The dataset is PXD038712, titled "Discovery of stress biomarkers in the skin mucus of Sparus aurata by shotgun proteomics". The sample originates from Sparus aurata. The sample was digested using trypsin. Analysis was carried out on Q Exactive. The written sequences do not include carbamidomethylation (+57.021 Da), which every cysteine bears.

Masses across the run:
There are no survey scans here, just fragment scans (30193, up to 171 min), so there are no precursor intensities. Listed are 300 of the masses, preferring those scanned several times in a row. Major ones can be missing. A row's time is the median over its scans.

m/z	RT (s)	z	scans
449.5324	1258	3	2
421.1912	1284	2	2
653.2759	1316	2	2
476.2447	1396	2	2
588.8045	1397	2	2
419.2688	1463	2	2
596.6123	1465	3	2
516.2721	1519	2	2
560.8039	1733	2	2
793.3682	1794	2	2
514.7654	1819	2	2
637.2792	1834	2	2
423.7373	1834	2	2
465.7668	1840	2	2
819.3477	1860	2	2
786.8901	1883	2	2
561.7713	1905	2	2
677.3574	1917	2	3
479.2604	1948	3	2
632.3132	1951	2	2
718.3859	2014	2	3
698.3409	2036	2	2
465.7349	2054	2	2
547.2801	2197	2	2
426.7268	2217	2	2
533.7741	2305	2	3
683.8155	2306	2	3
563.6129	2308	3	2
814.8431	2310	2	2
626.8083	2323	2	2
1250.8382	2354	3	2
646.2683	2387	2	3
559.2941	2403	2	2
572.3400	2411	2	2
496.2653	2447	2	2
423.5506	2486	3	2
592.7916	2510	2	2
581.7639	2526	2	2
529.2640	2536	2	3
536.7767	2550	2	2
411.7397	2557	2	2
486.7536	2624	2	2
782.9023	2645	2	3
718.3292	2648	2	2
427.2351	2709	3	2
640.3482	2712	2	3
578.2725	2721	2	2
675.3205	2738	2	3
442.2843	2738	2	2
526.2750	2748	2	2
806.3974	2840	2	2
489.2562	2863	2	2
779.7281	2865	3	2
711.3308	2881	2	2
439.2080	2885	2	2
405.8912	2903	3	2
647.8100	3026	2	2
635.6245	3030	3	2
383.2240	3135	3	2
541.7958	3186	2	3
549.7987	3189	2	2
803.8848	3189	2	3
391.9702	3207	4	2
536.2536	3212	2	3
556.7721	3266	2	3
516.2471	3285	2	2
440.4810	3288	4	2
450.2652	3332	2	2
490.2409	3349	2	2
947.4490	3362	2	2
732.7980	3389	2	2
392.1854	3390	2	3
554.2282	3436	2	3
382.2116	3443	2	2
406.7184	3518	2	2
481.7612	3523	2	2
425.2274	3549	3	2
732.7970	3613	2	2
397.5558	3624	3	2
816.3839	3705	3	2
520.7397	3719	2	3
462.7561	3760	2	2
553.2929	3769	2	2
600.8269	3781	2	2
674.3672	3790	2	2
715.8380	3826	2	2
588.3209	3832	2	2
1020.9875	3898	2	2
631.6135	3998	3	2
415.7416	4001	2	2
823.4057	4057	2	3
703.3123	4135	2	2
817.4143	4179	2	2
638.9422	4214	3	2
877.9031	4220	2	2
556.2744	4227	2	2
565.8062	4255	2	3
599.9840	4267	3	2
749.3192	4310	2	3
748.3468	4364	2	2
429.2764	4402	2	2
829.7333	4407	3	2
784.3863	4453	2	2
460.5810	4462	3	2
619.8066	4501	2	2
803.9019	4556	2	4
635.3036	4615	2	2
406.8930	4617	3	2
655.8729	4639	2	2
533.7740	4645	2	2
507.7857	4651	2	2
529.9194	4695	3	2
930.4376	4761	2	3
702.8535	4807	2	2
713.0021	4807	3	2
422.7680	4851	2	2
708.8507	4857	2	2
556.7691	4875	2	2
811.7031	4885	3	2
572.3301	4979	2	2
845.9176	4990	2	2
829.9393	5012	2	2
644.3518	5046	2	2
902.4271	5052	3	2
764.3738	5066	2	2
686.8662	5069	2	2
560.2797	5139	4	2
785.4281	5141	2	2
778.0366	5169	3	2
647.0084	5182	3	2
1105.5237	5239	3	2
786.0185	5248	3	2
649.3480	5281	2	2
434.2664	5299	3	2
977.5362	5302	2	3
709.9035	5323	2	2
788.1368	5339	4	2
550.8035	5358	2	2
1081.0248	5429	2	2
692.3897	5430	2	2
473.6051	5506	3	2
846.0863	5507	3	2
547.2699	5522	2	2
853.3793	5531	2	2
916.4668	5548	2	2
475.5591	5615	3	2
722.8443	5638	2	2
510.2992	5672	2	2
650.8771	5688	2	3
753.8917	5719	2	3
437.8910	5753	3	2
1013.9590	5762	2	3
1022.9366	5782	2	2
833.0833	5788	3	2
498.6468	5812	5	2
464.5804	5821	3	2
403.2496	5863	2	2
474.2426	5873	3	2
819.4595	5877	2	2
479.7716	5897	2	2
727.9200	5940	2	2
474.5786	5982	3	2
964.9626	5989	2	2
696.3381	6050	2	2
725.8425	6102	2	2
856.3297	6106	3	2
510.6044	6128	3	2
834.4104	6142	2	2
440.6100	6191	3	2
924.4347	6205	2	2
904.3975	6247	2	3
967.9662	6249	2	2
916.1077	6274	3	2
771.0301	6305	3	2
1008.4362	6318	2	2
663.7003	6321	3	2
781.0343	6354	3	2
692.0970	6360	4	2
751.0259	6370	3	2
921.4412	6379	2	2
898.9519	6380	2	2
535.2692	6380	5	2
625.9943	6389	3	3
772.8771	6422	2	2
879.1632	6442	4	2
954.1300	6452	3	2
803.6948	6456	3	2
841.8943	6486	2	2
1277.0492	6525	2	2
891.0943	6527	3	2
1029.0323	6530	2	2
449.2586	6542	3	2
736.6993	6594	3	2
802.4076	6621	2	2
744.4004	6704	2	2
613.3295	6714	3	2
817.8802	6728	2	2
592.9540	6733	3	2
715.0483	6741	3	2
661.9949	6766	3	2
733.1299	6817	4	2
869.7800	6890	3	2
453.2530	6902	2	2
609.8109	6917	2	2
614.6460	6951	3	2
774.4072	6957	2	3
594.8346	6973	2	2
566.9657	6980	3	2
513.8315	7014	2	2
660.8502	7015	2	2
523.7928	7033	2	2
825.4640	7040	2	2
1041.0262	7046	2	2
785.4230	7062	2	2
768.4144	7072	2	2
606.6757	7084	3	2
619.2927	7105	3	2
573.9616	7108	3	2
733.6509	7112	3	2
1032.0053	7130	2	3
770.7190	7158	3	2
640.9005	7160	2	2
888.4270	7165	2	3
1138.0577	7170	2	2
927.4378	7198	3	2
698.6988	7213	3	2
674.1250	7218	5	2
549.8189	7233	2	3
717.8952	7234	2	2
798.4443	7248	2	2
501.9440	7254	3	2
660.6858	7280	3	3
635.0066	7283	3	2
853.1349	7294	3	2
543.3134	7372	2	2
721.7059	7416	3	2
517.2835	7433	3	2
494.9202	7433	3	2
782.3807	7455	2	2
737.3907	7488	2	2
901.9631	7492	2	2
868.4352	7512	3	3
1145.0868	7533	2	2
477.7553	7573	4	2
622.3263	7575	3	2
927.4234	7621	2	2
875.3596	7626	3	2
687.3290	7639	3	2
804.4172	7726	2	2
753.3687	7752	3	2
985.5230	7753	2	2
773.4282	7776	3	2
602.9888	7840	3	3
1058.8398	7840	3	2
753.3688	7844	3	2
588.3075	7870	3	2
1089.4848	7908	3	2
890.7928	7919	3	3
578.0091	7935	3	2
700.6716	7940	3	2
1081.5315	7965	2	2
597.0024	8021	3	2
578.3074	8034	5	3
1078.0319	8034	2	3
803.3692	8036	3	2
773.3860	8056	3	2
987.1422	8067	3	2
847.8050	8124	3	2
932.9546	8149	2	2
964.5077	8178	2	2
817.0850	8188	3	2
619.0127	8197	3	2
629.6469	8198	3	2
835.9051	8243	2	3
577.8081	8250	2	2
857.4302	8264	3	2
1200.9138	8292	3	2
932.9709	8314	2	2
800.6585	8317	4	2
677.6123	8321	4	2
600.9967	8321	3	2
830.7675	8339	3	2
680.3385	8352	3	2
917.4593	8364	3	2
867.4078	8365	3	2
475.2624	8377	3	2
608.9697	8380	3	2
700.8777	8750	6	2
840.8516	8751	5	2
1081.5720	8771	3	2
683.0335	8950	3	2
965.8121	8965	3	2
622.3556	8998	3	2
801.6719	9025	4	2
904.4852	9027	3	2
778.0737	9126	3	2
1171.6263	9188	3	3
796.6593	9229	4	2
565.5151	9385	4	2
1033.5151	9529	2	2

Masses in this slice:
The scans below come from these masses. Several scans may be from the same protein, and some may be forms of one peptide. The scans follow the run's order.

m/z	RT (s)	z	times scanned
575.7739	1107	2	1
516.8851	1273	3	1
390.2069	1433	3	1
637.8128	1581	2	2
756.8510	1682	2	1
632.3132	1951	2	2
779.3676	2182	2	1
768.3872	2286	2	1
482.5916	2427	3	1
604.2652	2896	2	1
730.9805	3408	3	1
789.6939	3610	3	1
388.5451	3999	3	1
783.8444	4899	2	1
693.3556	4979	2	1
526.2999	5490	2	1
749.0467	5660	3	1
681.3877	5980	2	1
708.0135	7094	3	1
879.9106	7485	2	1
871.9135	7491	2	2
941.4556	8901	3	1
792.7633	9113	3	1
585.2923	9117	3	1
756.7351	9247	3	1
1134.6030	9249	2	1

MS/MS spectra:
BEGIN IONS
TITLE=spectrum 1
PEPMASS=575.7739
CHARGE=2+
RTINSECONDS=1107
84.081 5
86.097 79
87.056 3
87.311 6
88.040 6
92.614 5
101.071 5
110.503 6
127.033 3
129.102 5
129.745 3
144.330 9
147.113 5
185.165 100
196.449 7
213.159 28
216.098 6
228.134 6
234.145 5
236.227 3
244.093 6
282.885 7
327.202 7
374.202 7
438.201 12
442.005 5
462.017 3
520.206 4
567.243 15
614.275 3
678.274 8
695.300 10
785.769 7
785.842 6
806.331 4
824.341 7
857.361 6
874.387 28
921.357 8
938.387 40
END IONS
Fragment assignments: 84.081 (Imm-K-NH3); 86.097 (Imm-L/I); 87.056 (Imm-N); 101.071 (Imm-Q); 129.102 (y1-H2O); 147.113 (y1); 185.165 (a2); 213.159 (b2); 216.098 (int NE-CO); 228.134 (int IN); 234.145 (y2); 244.093 (int NE); 327.202 (b3); 374.202 (y4-CH4SO); 438.201 (y4); 567.243 (y5); 678.274 (y6-NH3); 695.300 (y6); 806.331 (y7-H2O); 824.341 (y7); 874.387 (y8-CH4SO); 921.357 (y8-NH3); 938.387 (y8)
Interpretation: VINEQEGM(ox)SK
P(correct): 99%
Also possible: none found
Protein: Argininosuccinate synthase (ASS1, A0A671YST2)

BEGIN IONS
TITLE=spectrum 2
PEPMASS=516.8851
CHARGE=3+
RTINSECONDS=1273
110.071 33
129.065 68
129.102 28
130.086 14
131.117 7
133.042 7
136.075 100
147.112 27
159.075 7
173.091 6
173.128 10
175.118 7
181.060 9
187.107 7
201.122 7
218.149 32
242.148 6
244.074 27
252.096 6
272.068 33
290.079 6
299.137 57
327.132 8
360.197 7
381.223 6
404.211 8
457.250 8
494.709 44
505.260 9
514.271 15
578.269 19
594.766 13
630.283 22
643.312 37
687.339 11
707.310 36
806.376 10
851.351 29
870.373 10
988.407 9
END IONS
Fragment assignments: 110.071 (Imm-H); 129.102 (y1-H2O); 130.086 (y1-NH3); 133.042 (Imm-C(cam)); 147.112 (y1); 201.122 (y2-NH3); 218.149 (y2); 272.068 (b2-H2O); 290.079 (b2); 404.211 (y4); 494.709 (y9++); 505.260 (y5); 594.766 (y11++); 630.283 (y12++); 851.351 (y8); 988.407 (y9)
Interpretation: ECASLHGCETGEAK
P(correct): 99%
Also possible: none found
Protein: Mono-ADP ribosylhydrolase 1 (MACROD1, A0A671X1P6)

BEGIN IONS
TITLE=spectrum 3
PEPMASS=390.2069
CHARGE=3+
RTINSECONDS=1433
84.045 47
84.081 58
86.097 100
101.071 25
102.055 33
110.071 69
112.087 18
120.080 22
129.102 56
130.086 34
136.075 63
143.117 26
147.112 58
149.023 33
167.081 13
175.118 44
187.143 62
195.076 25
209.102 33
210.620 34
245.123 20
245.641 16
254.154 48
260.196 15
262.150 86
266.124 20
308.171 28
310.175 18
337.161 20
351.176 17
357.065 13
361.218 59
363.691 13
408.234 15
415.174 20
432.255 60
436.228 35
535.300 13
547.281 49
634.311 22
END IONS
Fragment assignments: 84.045 (Imm-Q-NH3); 101.071 (Imm-Q); 110.071 (Imm-H); 112.087 (Imm-R-NH3); 143.117 (a2); 175.118 (y1); 245.123 (y2-NH3); 262.150 (y2); 308.171 (b3); 337.161 (int AHQ); 361.218 (y3); 408.234 (a4); 432.255 (y4); 436.228 (b4); 535.300 (b5); 547.281 (y5); 634.311 (y6)
Interpretation: VAHQVSDAVSR
P(correct): 99%
Also possible: none found
Protein: Succinate-semialdehyde dehydrogenase (ALDH5A1, A0A671WHH4)

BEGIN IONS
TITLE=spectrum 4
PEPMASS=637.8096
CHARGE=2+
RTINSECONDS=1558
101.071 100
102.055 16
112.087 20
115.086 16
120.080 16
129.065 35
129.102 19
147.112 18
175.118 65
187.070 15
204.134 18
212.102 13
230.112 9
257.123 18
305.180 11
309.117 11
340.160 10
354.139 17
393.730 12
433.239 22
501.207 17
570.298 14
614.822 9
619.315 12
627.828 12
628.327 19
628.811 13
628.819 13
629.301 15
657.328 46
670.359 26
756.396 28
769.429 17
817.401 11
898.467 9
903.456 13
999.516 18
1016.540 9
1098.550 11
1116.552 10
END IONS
Fragment assignments: 102.055 (a1); 120.080 (Imm-F); 129.102 (y1-H2O); 147.112 (y1); 187.070 (b2); 204.134 (y2); 230.112 (a3); 305.180 (y3); 354.139 (b4-H2O); 433.239 (y5); 501.207 (b5-H2O); 570.298 (y6); 657.328 (y7); 756.396 (y8); 903.456 (y9)
Interpretation: EGANFVSHGATGK
P(correct): 99%
Also possible: none found
Protein: Argininosuccinate synthase (ASS1, A0A671YST2)

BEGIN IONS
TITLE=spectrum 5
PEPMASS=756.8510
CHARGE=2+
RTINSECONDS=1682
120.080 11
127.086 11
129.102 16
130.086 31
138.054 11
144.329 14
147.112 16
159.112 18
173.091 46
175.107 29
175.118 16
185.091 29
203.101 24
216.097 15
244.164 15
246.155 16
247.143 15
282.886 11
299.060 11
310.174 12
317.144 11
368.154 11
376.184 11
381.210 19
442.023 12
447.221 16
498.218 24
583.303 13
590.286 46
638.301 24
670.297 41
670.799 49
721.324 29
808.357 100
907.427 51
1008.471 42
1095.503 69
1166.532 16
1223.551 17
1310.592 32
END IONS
Fragment assignments: 175.107 (a2); 175.118 (y1); 185.091 (b2-H2O); 203.101 (b2); 216.097 (int SGA); 246.155 (y2); 317.144 (int TSGA); 590.286 (y6); 721.324 (y7); 808.357 (y8); 907.427 (y9); 1008.471 (y10); 1095.503 (y11); 1166.532 (y12); 1223.551 (y13); 1310.592 (y14)
Interpretation: TTSGASTVSMGASEAR
P(correct): 99%
Also possible: none found
Protein: Tumor protein 63 (p63) (TP63, A0A671UWB9)

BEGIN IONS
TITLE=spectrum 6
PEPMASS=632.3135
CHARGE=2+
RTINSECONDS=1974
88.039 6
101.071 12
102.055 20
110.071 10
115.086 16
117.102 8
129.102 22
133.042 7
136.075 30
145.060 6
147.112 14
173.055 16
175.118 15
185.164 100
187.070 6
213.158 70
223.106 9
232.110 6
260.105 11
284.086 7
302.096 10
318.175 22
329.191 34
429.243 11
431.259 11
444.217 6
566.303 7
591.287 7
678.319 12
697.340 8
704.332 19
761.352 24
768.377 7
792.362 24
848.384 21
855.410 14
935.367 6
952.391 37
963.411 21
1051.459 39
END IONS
Fragment assignments: 129.102 (y1-H2O); 133.042 (Imm-C(cam)); 147.112 (y1); 185.164 (a2); 213.158 (b2); 232.110 (int VC-CO); 260.105 (int VC); 318.175 (y3); 431.259 (y4); 591.287 (y5); 678.319 (y6); 792.362 (y7); 935.367 (y8-NH3); 952.391 (y8); 1051.459 (y9)
Interpretation: VIVCNSCIGNK
P(correct): 99%
Also possible: none found
Protein: Galectin (LOC115597236, A0A671TPT3)
Further peaks fit a co-eluting peptide: DGEDSGPYDGPR (2+), giving 173.055 (b2); 175.118 (y1); 302.096 (b3); 329.191 (y3); 444.217 (y4); 704.332 (y6); 761.352 (y7); 848.384 (y8); 963.411 (y9)

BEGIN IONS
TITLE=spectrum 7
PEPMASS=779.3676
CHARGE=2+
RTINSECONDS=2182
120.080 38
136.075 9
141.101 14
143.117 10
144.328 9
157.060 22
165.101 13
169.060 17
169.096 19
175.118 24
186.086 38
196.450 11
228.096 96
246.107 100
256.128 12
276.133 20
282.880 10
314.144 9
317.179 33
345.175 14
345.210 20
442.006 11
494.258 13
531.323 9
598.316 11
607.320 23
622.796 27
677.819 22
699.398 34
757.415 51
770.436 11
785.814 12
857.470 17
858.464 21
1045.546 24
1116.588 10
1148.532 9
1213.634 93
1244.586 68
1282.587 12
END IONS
Fragment assignments: 169.060 (b2-NH3); 175.118 (y1); 186.086 (b2); 314.144 (b3); 494.258 (y9++); 531.323 (y5); 622.796 (y11++); 677.819 (y12-H2O++); 757.415 (y7); 858.464 (y8); 1244.586 (y11)
Interpretation: GQQPCETPESAVVR
P(correct): 99%
Also possible: none found
Protein: 2',5'-phosphodiesterase 12 (PDE12, A0A671XWA7)
Further peaks fit a co-eluting peptide: SSAVPASTSAPVSAPTK (2+), giving 246.107 (b3); 345.175 (b4); 345.210 (y3); 699.398 (y7); 770.436 (y8); 857.470 (y9); 1045.546 (y11); 1116.588 (y12); 1213.634 (y13)

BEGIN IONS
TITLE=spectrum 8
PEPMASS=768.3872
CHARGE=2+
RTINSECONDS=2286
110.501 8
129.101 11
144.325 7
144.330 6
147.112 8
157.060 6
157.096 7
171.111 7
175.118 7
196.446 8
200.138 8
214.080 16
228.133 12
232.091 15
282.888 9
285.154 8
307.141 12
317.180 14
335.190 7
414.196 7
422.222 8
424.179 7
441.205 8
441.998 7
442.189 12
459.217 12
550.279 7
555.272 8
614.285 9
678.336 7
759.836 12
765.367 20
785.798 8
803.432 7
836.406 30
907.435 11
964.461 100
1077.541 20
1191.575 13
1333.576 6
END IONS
Fragment assignments: 129.101 (y1-H2O); 147.112 (y1); 157.060 (b2-H2O); 171.111 (int GL); 200.138 (int LN-CO); 214.080 (b3-H2O); 228.133 (int LN); 232.091 (b3); 285.154 (int GLN); 317.180 (y3-H2O); 335.190 (y3); 422.222 (y4); 441.205 (b5-H2O); 442.189 (b5-NH3); 459.217 (b5); 550.279 (y5); 555.272 (b6-NH3); 678.336 (y7); 765.367 (y8); 836.406 (y9); 907.435 (y10); 964.461 (y11); 1077.541 (y12); 1191.575 (y13)
Interpretation: SSGLNIGAASGAQSTSK
P(correct): 99%
Also possible: none found
Protein: Lysine-specific demethylase (KDM3B, A0A671VC46)

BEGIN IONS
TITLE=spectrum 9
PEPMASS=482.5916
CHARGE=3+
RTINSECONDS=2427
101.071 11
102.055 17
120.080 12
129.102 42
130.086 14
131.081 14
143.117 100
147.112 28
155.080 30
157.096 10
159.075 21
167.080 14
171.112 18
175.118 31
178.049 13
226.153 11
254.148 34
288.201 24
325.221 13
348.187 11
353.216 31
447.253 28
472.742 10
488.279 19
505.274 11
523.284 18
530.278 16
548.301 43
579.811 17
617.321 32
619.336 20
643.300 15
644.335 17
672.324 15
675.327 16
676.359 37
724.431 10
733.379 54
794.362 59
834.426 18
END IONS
Fragment assignments: -
Interpretation: no reliable match

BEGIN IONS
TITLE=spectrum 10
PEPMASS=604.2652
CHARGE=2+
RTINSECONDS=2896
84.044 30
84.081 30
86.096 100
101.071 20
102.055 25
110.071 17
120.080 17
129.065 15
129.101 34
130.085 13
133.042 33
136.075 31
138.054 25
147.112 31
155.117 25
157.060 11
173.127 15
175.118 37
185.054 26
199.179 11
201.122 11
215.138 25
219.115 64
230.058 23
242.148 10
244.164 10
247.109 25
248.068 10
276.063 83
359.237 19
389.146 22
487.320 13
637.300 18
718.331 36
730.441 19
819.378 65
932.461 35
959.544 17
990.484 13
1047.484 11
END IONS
Fragment assignments: 84.044 (Imm-E-H2O); 86.096 (Imm-L/I); 102.055 (Imm-E); 133.042 (a1); 175.118 (y1); 215.138 (int LT); 248.068 (a2); 276.063 (b2); 359.237 (y3); 389.146 (b3); 718.331 (y6); 819.378 (y7); 932.461 (y8); 1047.484 (y9)
Interpretation: CDLTDEDAIR
P(correct): 99%
Also possible: none found
Protein: Methionine adenosyltransferase 2 subunit beta (MAT2B, A0A671TSU7)

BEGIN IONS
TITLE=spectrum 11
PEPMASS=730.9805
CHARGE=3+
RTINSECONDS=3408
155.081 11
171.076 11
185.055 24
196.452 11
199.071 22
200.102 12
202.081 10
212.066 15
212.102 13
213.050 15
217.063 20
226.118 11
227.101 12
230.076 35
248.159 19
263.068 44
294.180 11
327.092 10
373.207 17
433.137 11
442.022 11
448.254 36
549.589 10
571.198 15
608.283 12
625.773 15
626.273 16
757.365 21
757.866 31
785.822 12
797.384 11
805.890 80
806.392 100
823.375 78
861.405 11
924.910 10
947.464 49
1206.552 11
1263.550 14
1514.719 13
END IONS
Fragment assignments: 202.081 (a2); 212.066 (b2-H2O); 213.050 (b2-NH3); 230.076 (b2); 294.180 (y2); 327.092 (b3-NH3); 448.254 (y4); 571.198 (int PNDED); 608.283 (y5); 823.375 (y14++); 947.464 (y8)
Interpretation: DNNSDPNDEDKPELCPGFK
P(correct): 90%
Also possible: none found
Protein: Exosome complex component 10 (EXOSC10, A0A671VE92)

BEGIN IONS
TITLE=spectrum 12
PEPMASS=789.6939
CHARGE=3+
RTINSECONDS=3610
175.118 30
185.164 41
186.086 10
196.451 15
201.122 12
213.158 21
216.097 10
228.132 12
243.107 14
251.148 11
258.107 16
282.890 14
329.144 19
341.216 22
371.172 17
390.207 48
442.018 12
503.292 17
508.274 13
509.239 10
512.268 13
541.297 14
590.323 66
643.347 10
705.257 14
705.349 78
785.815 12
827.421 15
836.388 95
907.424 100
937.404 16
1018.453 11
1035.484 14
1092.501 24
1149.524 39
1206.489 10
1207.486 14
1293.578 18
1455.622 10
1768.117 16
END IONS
Fragment assignments: -
Interpretation: none found

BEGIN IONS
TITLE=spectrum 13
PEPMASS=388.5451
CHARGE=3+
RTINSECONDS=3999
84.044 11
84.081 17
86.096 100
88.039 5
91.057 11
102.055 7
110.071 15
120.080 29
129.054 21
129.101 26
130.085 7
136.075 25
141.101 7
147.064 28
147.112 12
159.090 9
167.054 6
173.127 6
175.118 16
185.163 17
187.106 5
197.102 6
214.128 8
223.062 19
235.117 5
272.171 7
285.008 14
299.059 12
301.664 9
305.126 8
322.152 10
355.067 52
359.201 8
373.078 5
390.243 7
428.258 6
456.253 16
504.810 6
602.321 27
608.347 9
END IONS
Fragment assignments: 84.081 (Imm-K-NH3); 86.096 (Imm-L/I); 88.039 (Imm-D); 136.075 (Imm-Y); 159.090 (Imm-W); 175.118 (y1); 185.163 (a2); 301.664 (y5++); 390.243 (y3); 602.321 (y5)
Interpretation: VLWYPDSKR
P(correct): 90%
Also possible: none found
Protein: Acetoacetyl-CoA synthetase (AACS, A0A671VLG2)

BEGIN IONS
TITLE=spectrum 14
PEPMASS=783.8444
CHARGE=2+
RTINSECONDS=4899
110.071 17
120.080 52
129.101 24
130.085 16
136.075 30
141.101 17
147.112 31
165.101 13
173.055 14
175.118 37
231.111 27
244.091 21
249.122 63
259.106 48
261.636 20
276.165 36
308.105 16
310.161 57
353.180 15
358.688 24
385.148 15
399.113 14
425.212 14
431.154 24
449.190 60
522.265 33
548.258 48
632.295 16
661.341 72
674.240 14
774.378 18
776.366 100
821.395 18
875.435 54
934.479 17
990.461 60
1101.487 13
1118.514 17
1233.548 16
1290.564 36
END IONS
Fragment assignments: 120.080 (Imm-F); 173.055 (int GD); 175.118 (y1); 244.091 (int DQ); 249.122 (a2); 259.106 (b2-H2O); 431.154 (b4-H2O); 449.190 (y3); 548.258 (y4); 661.341 (y5); 674.240 (b6-H2O); 776.366 (y6); 875.435 (y7); 990.461 (y8); 1233.548 (y10); 1290.564 (y11)
Interpretation: EFGDQDVDLVNCR
P(correct): 99%
Also possible: none found
Protein: Lysine-specific demethylase (KDM3B, A0A671VC46)

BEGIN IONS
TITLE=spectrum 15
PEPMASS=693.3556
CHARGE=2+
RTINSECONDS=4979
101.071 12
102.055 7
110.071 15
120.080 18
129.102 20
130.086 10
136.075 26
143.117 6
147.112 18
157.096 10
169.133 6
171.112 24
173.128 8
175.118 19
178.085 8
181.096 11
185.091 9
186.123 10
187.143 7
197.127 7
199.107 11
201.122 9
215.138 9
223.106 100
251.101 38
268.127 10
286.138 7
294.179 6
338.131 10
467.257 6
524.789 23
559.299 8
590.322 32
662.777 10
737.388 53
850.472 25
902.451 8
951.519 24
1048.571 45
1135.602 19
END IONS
Fragment assignments: 101.071 (Imm-Q); 120.080 (Imm-F); 136.075 (Imm-Y); 157.096 (int SP-CO); 171.112 (int PT-CO); 173.128 (int TV-CO); 175.118 (y1); 181.096 (int PT-H2O); 185.091 (int SP); 187.143 (int TL-CO); 197.127 (int TL-H2O); 199.107 (int PT); 201.122 (int TV); 215.138 (int TL); 223.106 (a2); 251.101 (b2); 268.127 (int SPT-H2O); 286.138 (int SPT); 338.131 (b3); 467.257 (y8-H2O++); 524.789 (y9++); 559.299 (y10-H2O++); 590.322 (y5); 737.388 (y6); 850.472 (y7); 951.519 (y8); 1048.571 (y9); 1135.602 (y10)
Interpretation: SYSPTLFSQTVR
P(correct): 99%
Also possible: none found
Protein: Ubiquitin conjugation factor E4 A (UBE4A, A0A671X1A6)

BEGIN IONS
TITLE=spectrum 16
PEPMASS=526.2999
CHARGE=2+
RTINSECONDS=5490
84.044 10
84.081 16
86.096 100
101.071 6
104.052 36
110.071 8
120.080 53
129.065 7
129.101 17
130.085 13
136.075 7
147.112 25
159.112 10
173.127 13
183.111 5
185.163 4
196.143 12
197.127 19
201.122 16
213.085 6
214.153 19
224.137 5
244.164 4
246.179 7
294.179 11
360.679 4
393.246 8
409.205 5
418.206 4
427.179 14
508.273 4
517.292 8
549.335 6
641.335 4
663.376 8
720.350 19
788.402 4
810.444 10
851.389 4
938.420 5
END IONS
Fragment assignments: 84.044 (Imm-Q-NH3); 84.081 (Imm-K-NH3); 86.096 (Imm-L/I); 101.071 (a1); 120.080 (Imm-F); 129.101 (y1-H2O); 130.085 (y1-NH3); 147.112 (y1); 214.153 (a2); 224.137 (b2-H2O); 246.179 (y2); 393.246 (y3); 418.206 (int FNGV); 517.292 (parent-H2O++); 549.335 (y5); 641.335 (b6-H2O); 663.376 (y6); 788.402 (b7-H2O); 810.444 (y7)
Interpretation: QIFNGVFVK
P(correct): 99%
Also possible: none found
Protein: Large ribosomal subunit protein uL30 (RPL7, A0A671XS97)
Further peaks fit a co-eluting peptide: ISMPDVDFK (2+), giving 201.122 (b2); 294.179 (y2); 409.205 (y3); 508.273 (y4); 720.350 (y6); 851.389 (y7); 938.420 (y8)

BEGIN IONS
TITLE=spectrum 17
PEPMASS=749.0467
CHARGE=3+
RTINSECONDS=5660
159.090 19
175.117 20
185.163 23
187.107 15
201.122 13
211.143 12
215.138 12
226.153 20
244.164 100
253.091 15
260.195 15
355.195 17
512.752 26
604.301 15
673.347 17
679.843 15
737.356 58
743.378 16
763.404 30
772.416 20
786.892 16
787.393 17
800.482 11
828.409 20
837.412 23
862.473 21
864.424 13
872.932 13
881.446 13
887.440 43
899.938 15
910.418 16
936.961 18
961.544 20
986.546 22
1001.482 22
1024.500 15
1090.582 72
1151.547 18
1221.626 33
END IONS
Fragment assignments: 187.107 (y3++); 201.122 (int VT); 226.153 (y2-H2O); 244.164 (y2); 253.091 (int HD); 355.195 (y3-H2O); 512.752 (y9++); 673.347 (y6); 679.843 (b12++); 737.356 (b13++); 763.404 (b7); 772.416 (y7); 786.892 (b14++); 787.393 (b14++ isotope); 828.409 (b15-H2O++); 837.412 (b15++); 862.473 (b8); 864.424 (b16-NH3++); 872.932 (b16++); 887.440 (y8); 936.961 (b17++); 961.544 (b9); 1001.482 (b18++); 1024.500 (y9); 1090.582 (b10); 1221.626 (b11)
Interpretation: (pyro)-QLVARPDVVEMHDVTAQEPK
P(correct): 99%
Also possible: none found
Protein: Splicing factor 3b, subunit 2 (SF3B2, A0A671VAC5)

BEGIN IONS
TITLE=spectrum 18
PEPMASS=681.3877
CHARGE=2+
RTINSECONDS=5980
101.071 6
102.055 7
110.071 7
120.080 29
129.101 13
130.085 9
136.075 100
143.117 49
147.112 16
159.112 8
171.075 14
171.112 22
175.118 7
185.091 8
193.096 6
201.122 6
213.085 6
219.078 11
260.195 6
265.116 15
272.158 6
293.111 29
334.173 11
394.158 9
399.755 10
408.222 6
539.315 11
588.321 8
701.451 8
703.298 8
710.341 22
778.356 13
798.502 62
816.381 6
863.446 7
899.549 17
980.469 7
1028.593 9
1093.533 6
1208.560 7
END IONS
Fragment assignments: 102.055 (Imm-E); 129.101 (y1-H2O); 130.085 (y1-NH3); 136.075 (Imm-Y); 143.117 (a2); 147.112 (y1); 171.112 (b2); 260.195 (y2); 265.116 (int YE-CO); 293.111 (int YE); 334.173 (b3); 394.158 (int YET); 399.755 (y8++); 539.315 (int PGGTIL); 701.451 (y7); 798.502 (y8); 899.549 (y9); 1028.593 (y10)
Interpretation: GIYETPGGTILLK
P(correct): 99%
Also possible: none found
Protein: Argininosuccinate synthase (ASS1, A0A671YST2)
Further peaks fit a co-eluting peptide: GITSEPSYDTEFQHYLR (3+), giving 175.118 (y1); 272.158 (b3); 588.321 (y4); 863.446 (y6); 1093.533 (y8); 1208.560 (y9)

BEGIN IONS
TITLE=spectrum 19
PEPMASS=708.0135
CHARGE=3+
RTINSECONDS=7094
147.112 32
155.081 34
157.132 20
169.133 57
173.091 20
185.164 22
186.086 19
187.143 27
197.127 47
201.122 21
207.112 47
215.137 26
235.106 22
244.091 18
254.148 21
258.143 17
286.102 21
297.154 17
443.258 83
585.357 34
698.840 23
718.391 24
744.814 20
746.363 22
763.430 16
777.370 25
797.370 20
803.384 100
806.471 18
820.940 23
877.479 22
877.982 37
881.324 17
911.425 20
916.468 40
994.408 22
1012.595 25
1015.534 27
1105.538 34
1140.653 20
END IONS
Fragment assignments: 147.112 (y1); 155.081 (int GP); 207.112 (a2); 235.106 (b2); 258.143 (y2-NH3); 297.154 (int PAQ); 443.258 (y4); 718.391 (y15-NH3++); 746.363 (y7); 803.384 (y8); 881.324 (b9); 916.468 (y9); 994.408 (b10); 1015.534 (y10)
Interpretation: SFCSMGGPGLIVIGSSEPAQK
P(correct): 99%
Also possible: none found
Protein: Dimethylarginine dimethylaminohydrolase 1 (DDAH1, A0A671Y2H0)

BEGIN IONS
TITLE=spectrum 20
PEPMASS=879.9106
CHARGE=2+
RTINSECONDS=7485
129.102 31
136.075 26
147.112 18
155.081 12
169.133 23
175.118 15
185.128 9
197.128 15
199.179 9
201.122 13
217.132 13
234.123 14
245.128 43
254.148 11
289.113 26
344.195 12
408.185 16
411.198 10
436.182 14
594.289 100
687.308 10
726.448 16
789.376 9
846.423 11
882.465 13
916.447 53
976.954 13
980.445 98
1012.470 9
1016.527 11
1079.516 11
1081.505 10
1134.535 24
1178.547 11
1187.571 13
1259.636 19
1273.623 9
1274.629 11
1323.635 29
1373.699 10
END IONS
Fragment assignments: 129.102 (y1-H2O); 147.112 (y1); 254.148 (int VPG); 289.113 (b3); 344.195 (int PFV); 408.185 (a4); 411.198 (int PGQQ); 436.182 (b4); 687.308 (int PGQQFE); 916.447 (y8-CH4SO); 980.445 (y8); 1079.516 (y9); 1259.636 (y11-CH4SO); 1323.635 (y11)
Interpretation: SSNFPFVPGQQFEM(ox)K
P(correct): 90%
Also possible: none found
Protein: Galectin (LOC115597236, A0A671TPT3)

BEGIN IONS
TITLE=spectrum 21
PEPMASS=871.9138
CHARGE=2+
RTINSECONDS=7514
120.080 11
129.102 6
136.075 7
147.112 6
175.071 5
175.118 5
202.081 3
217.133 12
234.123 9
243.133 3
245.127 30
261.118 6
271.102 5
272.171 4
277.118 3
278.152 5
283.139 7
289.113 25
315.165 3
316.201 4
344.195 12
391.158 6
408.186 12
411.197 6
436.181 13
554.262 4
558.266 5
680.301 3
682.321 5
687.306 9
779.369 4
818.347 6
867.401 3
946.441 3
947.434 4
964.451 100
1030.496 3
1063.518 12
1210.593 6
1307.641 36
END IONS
Relative to scan 20, the neutral mass is about 15.99 Da lighter. The peaks in common include scan 20's b3, b4 and y1. Shifted by that mass: that scan's y8 to 964.451, y9 to 1063.518, y11 to 1307.641.
Fragment assignments: 120.080 (Imm-F); 129.102 (y1-H2O); 147.112 (y1); 175.071 (b2); 202.081 (int SN); 217.133 (int FP-CO); 245.127 (int FP); 261.118 (a3); 271.102 (b3-H2O); 277.118 (int FE); 278.152 (y2); 283.139 (int PGQ); 289.113 (b3); 344.195 (int PFV); 408.186 (a4); 411.197 (int PGQQ); 436.181 (b4); 554.262 (y4); 558.266 (int PGQQF); 680.301 (b6); 682.321 (y5); 687.306 (int PGQQFE); 779.369 (b7); 867.401 (y7); 946.441 (y8-H2O); 964.451 (y8); 1063.518 (y9); 1210.593 (y10); 1307.641 (y11)
Interpretation: SSNFPFVPGQQFEMK
P(correct): 99%
Also possible: none found
Protein: Galectin (LOC115597236, A0A671TPT3)

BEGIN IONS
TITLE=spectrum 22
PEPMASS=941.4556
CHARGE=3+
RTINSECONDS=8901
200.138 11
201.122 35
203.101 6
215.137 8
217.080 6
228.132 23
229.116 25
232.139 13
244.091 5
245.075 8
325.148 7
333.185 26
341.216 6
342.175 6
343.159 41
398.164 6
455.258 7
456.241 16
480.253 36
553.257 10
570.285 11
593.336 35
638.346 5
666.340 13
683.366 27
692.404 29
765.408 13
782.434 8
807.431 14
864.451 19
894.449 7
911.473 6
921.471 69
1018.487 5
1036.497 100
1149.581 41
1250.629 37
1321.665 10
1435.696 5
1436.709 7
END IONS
Fragment assignments: 200.138 (int LN-CO); 201.122 (a2); 215.137 (int TL); 217.080 (int TD); 228.132 (int LN); 229.116 (b2); 232.139 (y2); 244.091 (int EN); 245.075 (int DE); 325.148 (b3-H2O); 333.185 (y3); 341.216 (int LNL); 342.175 (int NLN); 343.159 (b3); 455.258 (int LNLN); 456.241 (b4); 480.253 (y4); 553.257 (b5-NH3); 570.285 (b5); 593.336 (y5); 666.340 (b6-NH3); 683.366 (b6); 692.404 (y6); 765.408 (b7-NH3); 782.434 (b7); 807.431 (y7); 864.451 (y8); 894.449 (b8-NH3); 911.473 (b8); 921.471 (y9); 1018.487 (y10-H2O); 1036.497 (y10); 1149.581 (y11); 1250.629 (y12); 1321.665 (y13); 1435.696 (y14); 1436.709 (y14 isotope)
Interpretation: DLNLNLVEMTDENATLDGGDVLFTGR
P(correct): 99%
Also possible: none found
Protein: Dimethylarginine dimethylaminohydrolase 1 (DDAH1, A0A671Y2H0)

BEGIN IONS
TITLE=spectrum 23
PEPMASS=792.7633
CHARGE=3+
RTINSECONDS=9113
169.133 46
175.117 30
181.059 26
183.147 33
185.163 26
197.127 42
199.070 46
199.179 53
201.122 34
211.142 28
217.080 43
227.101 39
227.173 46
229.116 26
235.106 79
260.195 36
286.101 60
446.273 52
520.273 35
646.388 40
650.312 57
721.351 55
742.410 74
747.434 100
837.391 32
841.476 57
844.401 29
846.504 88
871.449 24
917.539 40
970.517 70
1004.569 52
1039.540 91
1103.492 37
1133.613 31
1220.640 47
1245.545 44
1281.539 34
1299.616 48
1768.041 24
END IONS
Fragment assignments: 169.133 (a2); 197.127 (b2); 199.070 (int ES-H2O); 201.122 (int VT); 217.080 (int ES); 229.116 (int EV); 260.195 (y2); 446.273 (y3); 646.388 (y5); 742.410 (b7); 747.434 (y6); 841.476 (b8); 846.504 (y7); 917.539 (y8); 970.517 (b9); 1004.569 (y9); 1039.540 (b10-H2O); 1133.613 (y10); 1220.640 (y11)
Interpretation: VPVLFGEVESVSESAVTSLWLK
P(correct): 99%
Also possible: none found
Protein: Methionine adenosyltransferase 2 subunit beta (MAT2B, A0A671TSU7)

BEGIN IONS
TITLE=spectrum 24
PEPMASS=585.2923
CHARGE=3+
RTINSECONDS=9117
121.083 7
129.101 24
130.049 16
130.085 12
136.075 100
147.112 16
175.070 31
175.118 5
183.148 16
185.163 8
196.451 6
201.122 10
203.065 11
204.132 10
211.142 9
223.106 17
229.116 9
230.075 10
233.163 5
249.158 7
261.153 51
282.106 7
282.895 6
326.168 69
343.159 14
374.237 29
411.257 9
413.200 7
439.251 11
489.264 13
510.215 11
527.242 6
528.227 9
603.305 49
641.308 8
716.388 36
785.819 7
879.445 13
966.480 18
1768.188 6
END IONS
Fragment assignments: 129.101 (y1-H2O); 130.085 (y1-NH3); 136.075 (Imm-Y); 147.112 (y1); 175.070 (a2); 183.148 (int PL-CO); 201.122 (int LD-CO); 203.065 (b2); 204.132 (y2); 211.142 (int PL); 229.116 (int LD); 230.075 (int ND); 261.153 (y3); 282.106 (b3-H2O); 326.168 (int PLD); 343.159 (int LND); 374.237 (y4); 413.200 (b4); 439.251 (int PLDI); 489.264 (y5); 510.215 (b5-H2O); 528.227 (b5); 603.305 (y6); 641.308 (b6); 716.388 (y7); 879.445 (y8); 966.480 (y9)
Interpretation: DSPLDIFSYLNDIGGK
P(correct): 99%
Also possible: none found
Protein: Argininosuccinate synthase (ASS1, A0A671YST2)

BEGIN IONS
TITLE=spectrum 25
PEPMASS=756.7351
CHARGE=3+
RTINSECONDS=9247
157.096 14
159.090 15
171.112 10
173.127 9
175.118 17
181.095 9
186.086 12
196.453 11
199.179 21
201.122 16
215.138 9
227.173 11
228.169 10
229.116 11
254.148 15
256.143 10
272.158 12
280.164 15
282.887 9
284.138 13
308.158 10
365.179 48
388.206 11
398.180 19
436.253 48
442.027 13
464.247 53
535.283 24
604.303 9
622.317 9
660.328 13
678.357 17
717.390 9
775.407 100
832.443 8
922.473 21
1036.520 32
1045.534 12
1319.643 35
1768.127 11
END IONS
Fragment assignments: 157.096 (int VG); 159.090 (Imm-W); 171.112 (int VA); 173.127 (int SI-CO); 175.118 (y1); 181.095 (a2); 199.179 (int II-CO); 201.122 (int SI); 215.138 (int IT); 227.173 (int II); 254.148 (int PVG); 256.143 (int PW-CO); 272.158 (int ASI); 280.164 (a3); 284.138 (int PW); 308.158 (b3); 365.179 (b4); 388.206 (y7++); 398.180 (int PWN); 436.253 (a5); 464.247 (b5); 535.283 (b6); 604.303 (b7-H2O); 622.317 (b7); 660.328 (y11++); 678.357 (y6); 717.390 (b8-H2O); 775.407 (y7); 922.473 (y8); 1036.520 (y9); 1319.643 (y11)
Interpretation: (pyro)-QPVGVASIITPWNFPSAMITR
P(correct): 99%
Also possible: none found
Protein: Succinate-semialdehyde dehydrogenase (ALDH5A1, A0A671WHH4)

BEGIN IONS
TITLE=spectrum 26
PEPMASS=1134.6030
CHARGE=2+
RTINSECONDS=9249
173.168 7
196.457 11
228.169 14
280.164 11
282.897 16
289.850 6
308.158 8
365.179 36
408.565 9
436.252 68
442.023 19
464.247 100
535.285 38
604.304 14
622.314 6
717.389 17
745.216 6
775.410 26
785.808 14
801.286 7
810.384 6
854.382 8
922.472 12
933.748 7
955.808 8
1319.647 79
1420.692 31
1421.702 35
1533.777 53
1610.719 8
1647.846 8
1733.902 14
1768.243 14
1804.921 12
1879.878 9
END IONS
The same neutral mass as scan 25, in a different charge state and at about the same time. Recurring here: that scan's b3, b4, b5, b6, b7, y7, y8 and y11.
Fragment assignments: 280.164 (a3); 308.158 (b3); 365.179 (b4); 436.252 (a5); 464.247 (b5); 535.285 (b6); 604.304 (b7-H2O); 622.314 (b7); 717.389 (b8-H2O); 775.410 (y7); 922.472 (y8); 1319.647 (y11); 1420.692 (y12); 1421.702 (y12 isotope); 1533.777 (y13); 1733.902 (y15); 1804.921 (y16)
Interpretation: (pyro)-QPVGVASIITPWNFPSAMITR
P(correct): 90%
Also possible: none found
Protein: Succinate-semialdehyde dehydrogenase (ALDH5A1, A0A671WHH4)

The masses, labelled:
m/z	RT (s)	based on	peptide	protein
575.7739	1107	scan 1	VINEQEGM(ox)SK	ASS1
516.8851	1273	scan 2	ECASLHGCETGEAK	MACROD1
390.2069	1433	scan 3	VAHQVSDAVSR	ALDH5A1
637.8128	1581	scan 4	EGANFVSHGATGK	ASS1
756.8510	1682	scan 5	TTSGASTVSMGASEAR	TP63
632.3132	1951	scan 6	VIVCNSCIGNK	Galectin (A0A671TPT3)
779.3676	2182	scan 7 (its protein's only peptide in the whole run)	GQQPCETPESAVVR	PDE12 (rests on one peptide)
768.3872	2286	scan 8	SSGLNIGAASGAQSTSK	KDM3B
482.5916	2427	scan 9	unlabelled	-
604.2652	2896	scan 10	CDLTDEDAIR	MAT2B
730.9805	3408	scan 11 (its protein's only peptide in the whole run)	DNNSDPNDEDKPELCPGFK	EXOSC10 (rests on one peptide)
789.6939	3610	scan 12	unlabelled	-
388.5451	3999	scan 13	VLWYPDSKR	AACS
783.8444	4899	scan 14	EFGDQDVDLVNCR	KDM3B
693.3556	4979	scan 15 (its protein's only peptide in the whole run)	SYSPTLFSQTVR	UBE4A (rests on one peptide)
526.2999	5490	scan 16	QIFNGVFVK	RPL7
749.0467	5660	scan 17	(pyro)-QLVARPDVVEMHDVTAQEPK	SF3B2
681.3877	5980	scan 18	GIYETPGGTILLK	ASS1
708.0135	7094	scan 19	SFCSMGGPGLIVIGSSEPAQK	DDAH1
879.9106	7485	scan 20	SSNFPFVPGQQFEM(ox)K	Galectin (A0A671TPT3)
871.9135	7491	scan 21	SSNFPFVPGQQFEMK	Galectin (A0A671TPT3)
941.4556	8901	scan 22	DLNLNLVEMTDENATLDGGDVLFTGR	DDAH1
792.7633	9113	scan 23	VPVLFGEVESVSESAVTSLWLK	MAT2B
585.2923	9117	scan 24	DSPLDIFSYLNDIGGK	ASS1
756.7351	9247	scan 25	(pyro)-QPVGVASIITPWNFPSAMITR	ALDH5A1
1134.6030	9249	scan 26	(pyro)-QPVGVASIITPWNFPSAMITR	ALDH5A1

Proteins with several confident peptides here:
- Scans 1, 4, 18 and 24: 4 peptides of Argininosuccinate synthase (ASS1, A0A671YST2). These scans cover residues 108-120, 234-259 and 279-291 of its 412 residues.
- Scans 3, 25 and 26: 2 peptides of Succinate-semialdehyde dehydrogenase (ALDH5A1, A0A671WHH4). These scans cover residues 203-223 and 402-412 of its 545 residues.
- Scans 6, 20 and 21: 2 peptides of Galectin (LOC115597236, A0A671TPT3). These scans cover residues 202-212 and 219-233 of its 334 residues.
- Scans 8 and 14: 2 peptides of Lysine-specific demethylase (KDM3B, A0A671VC46). These scans cover residues 642-658 and 1459-1471 of its 1791 residues.
- Scans 10 and 23: 2 peptides of Methionine adenosyltransferase 2 subunit beta (MAT2B, A0A671TSU7). These scans cover residues 70-79 and 182-203 of its 335 residues.
- Scans 19 and 22: 2 peptides of Dimethylarginine dimethylaminohydrolase 1 (DDAH1, A0A671Y2H0). These scans cover residues 108-133 and 173-193 of its 282 residues.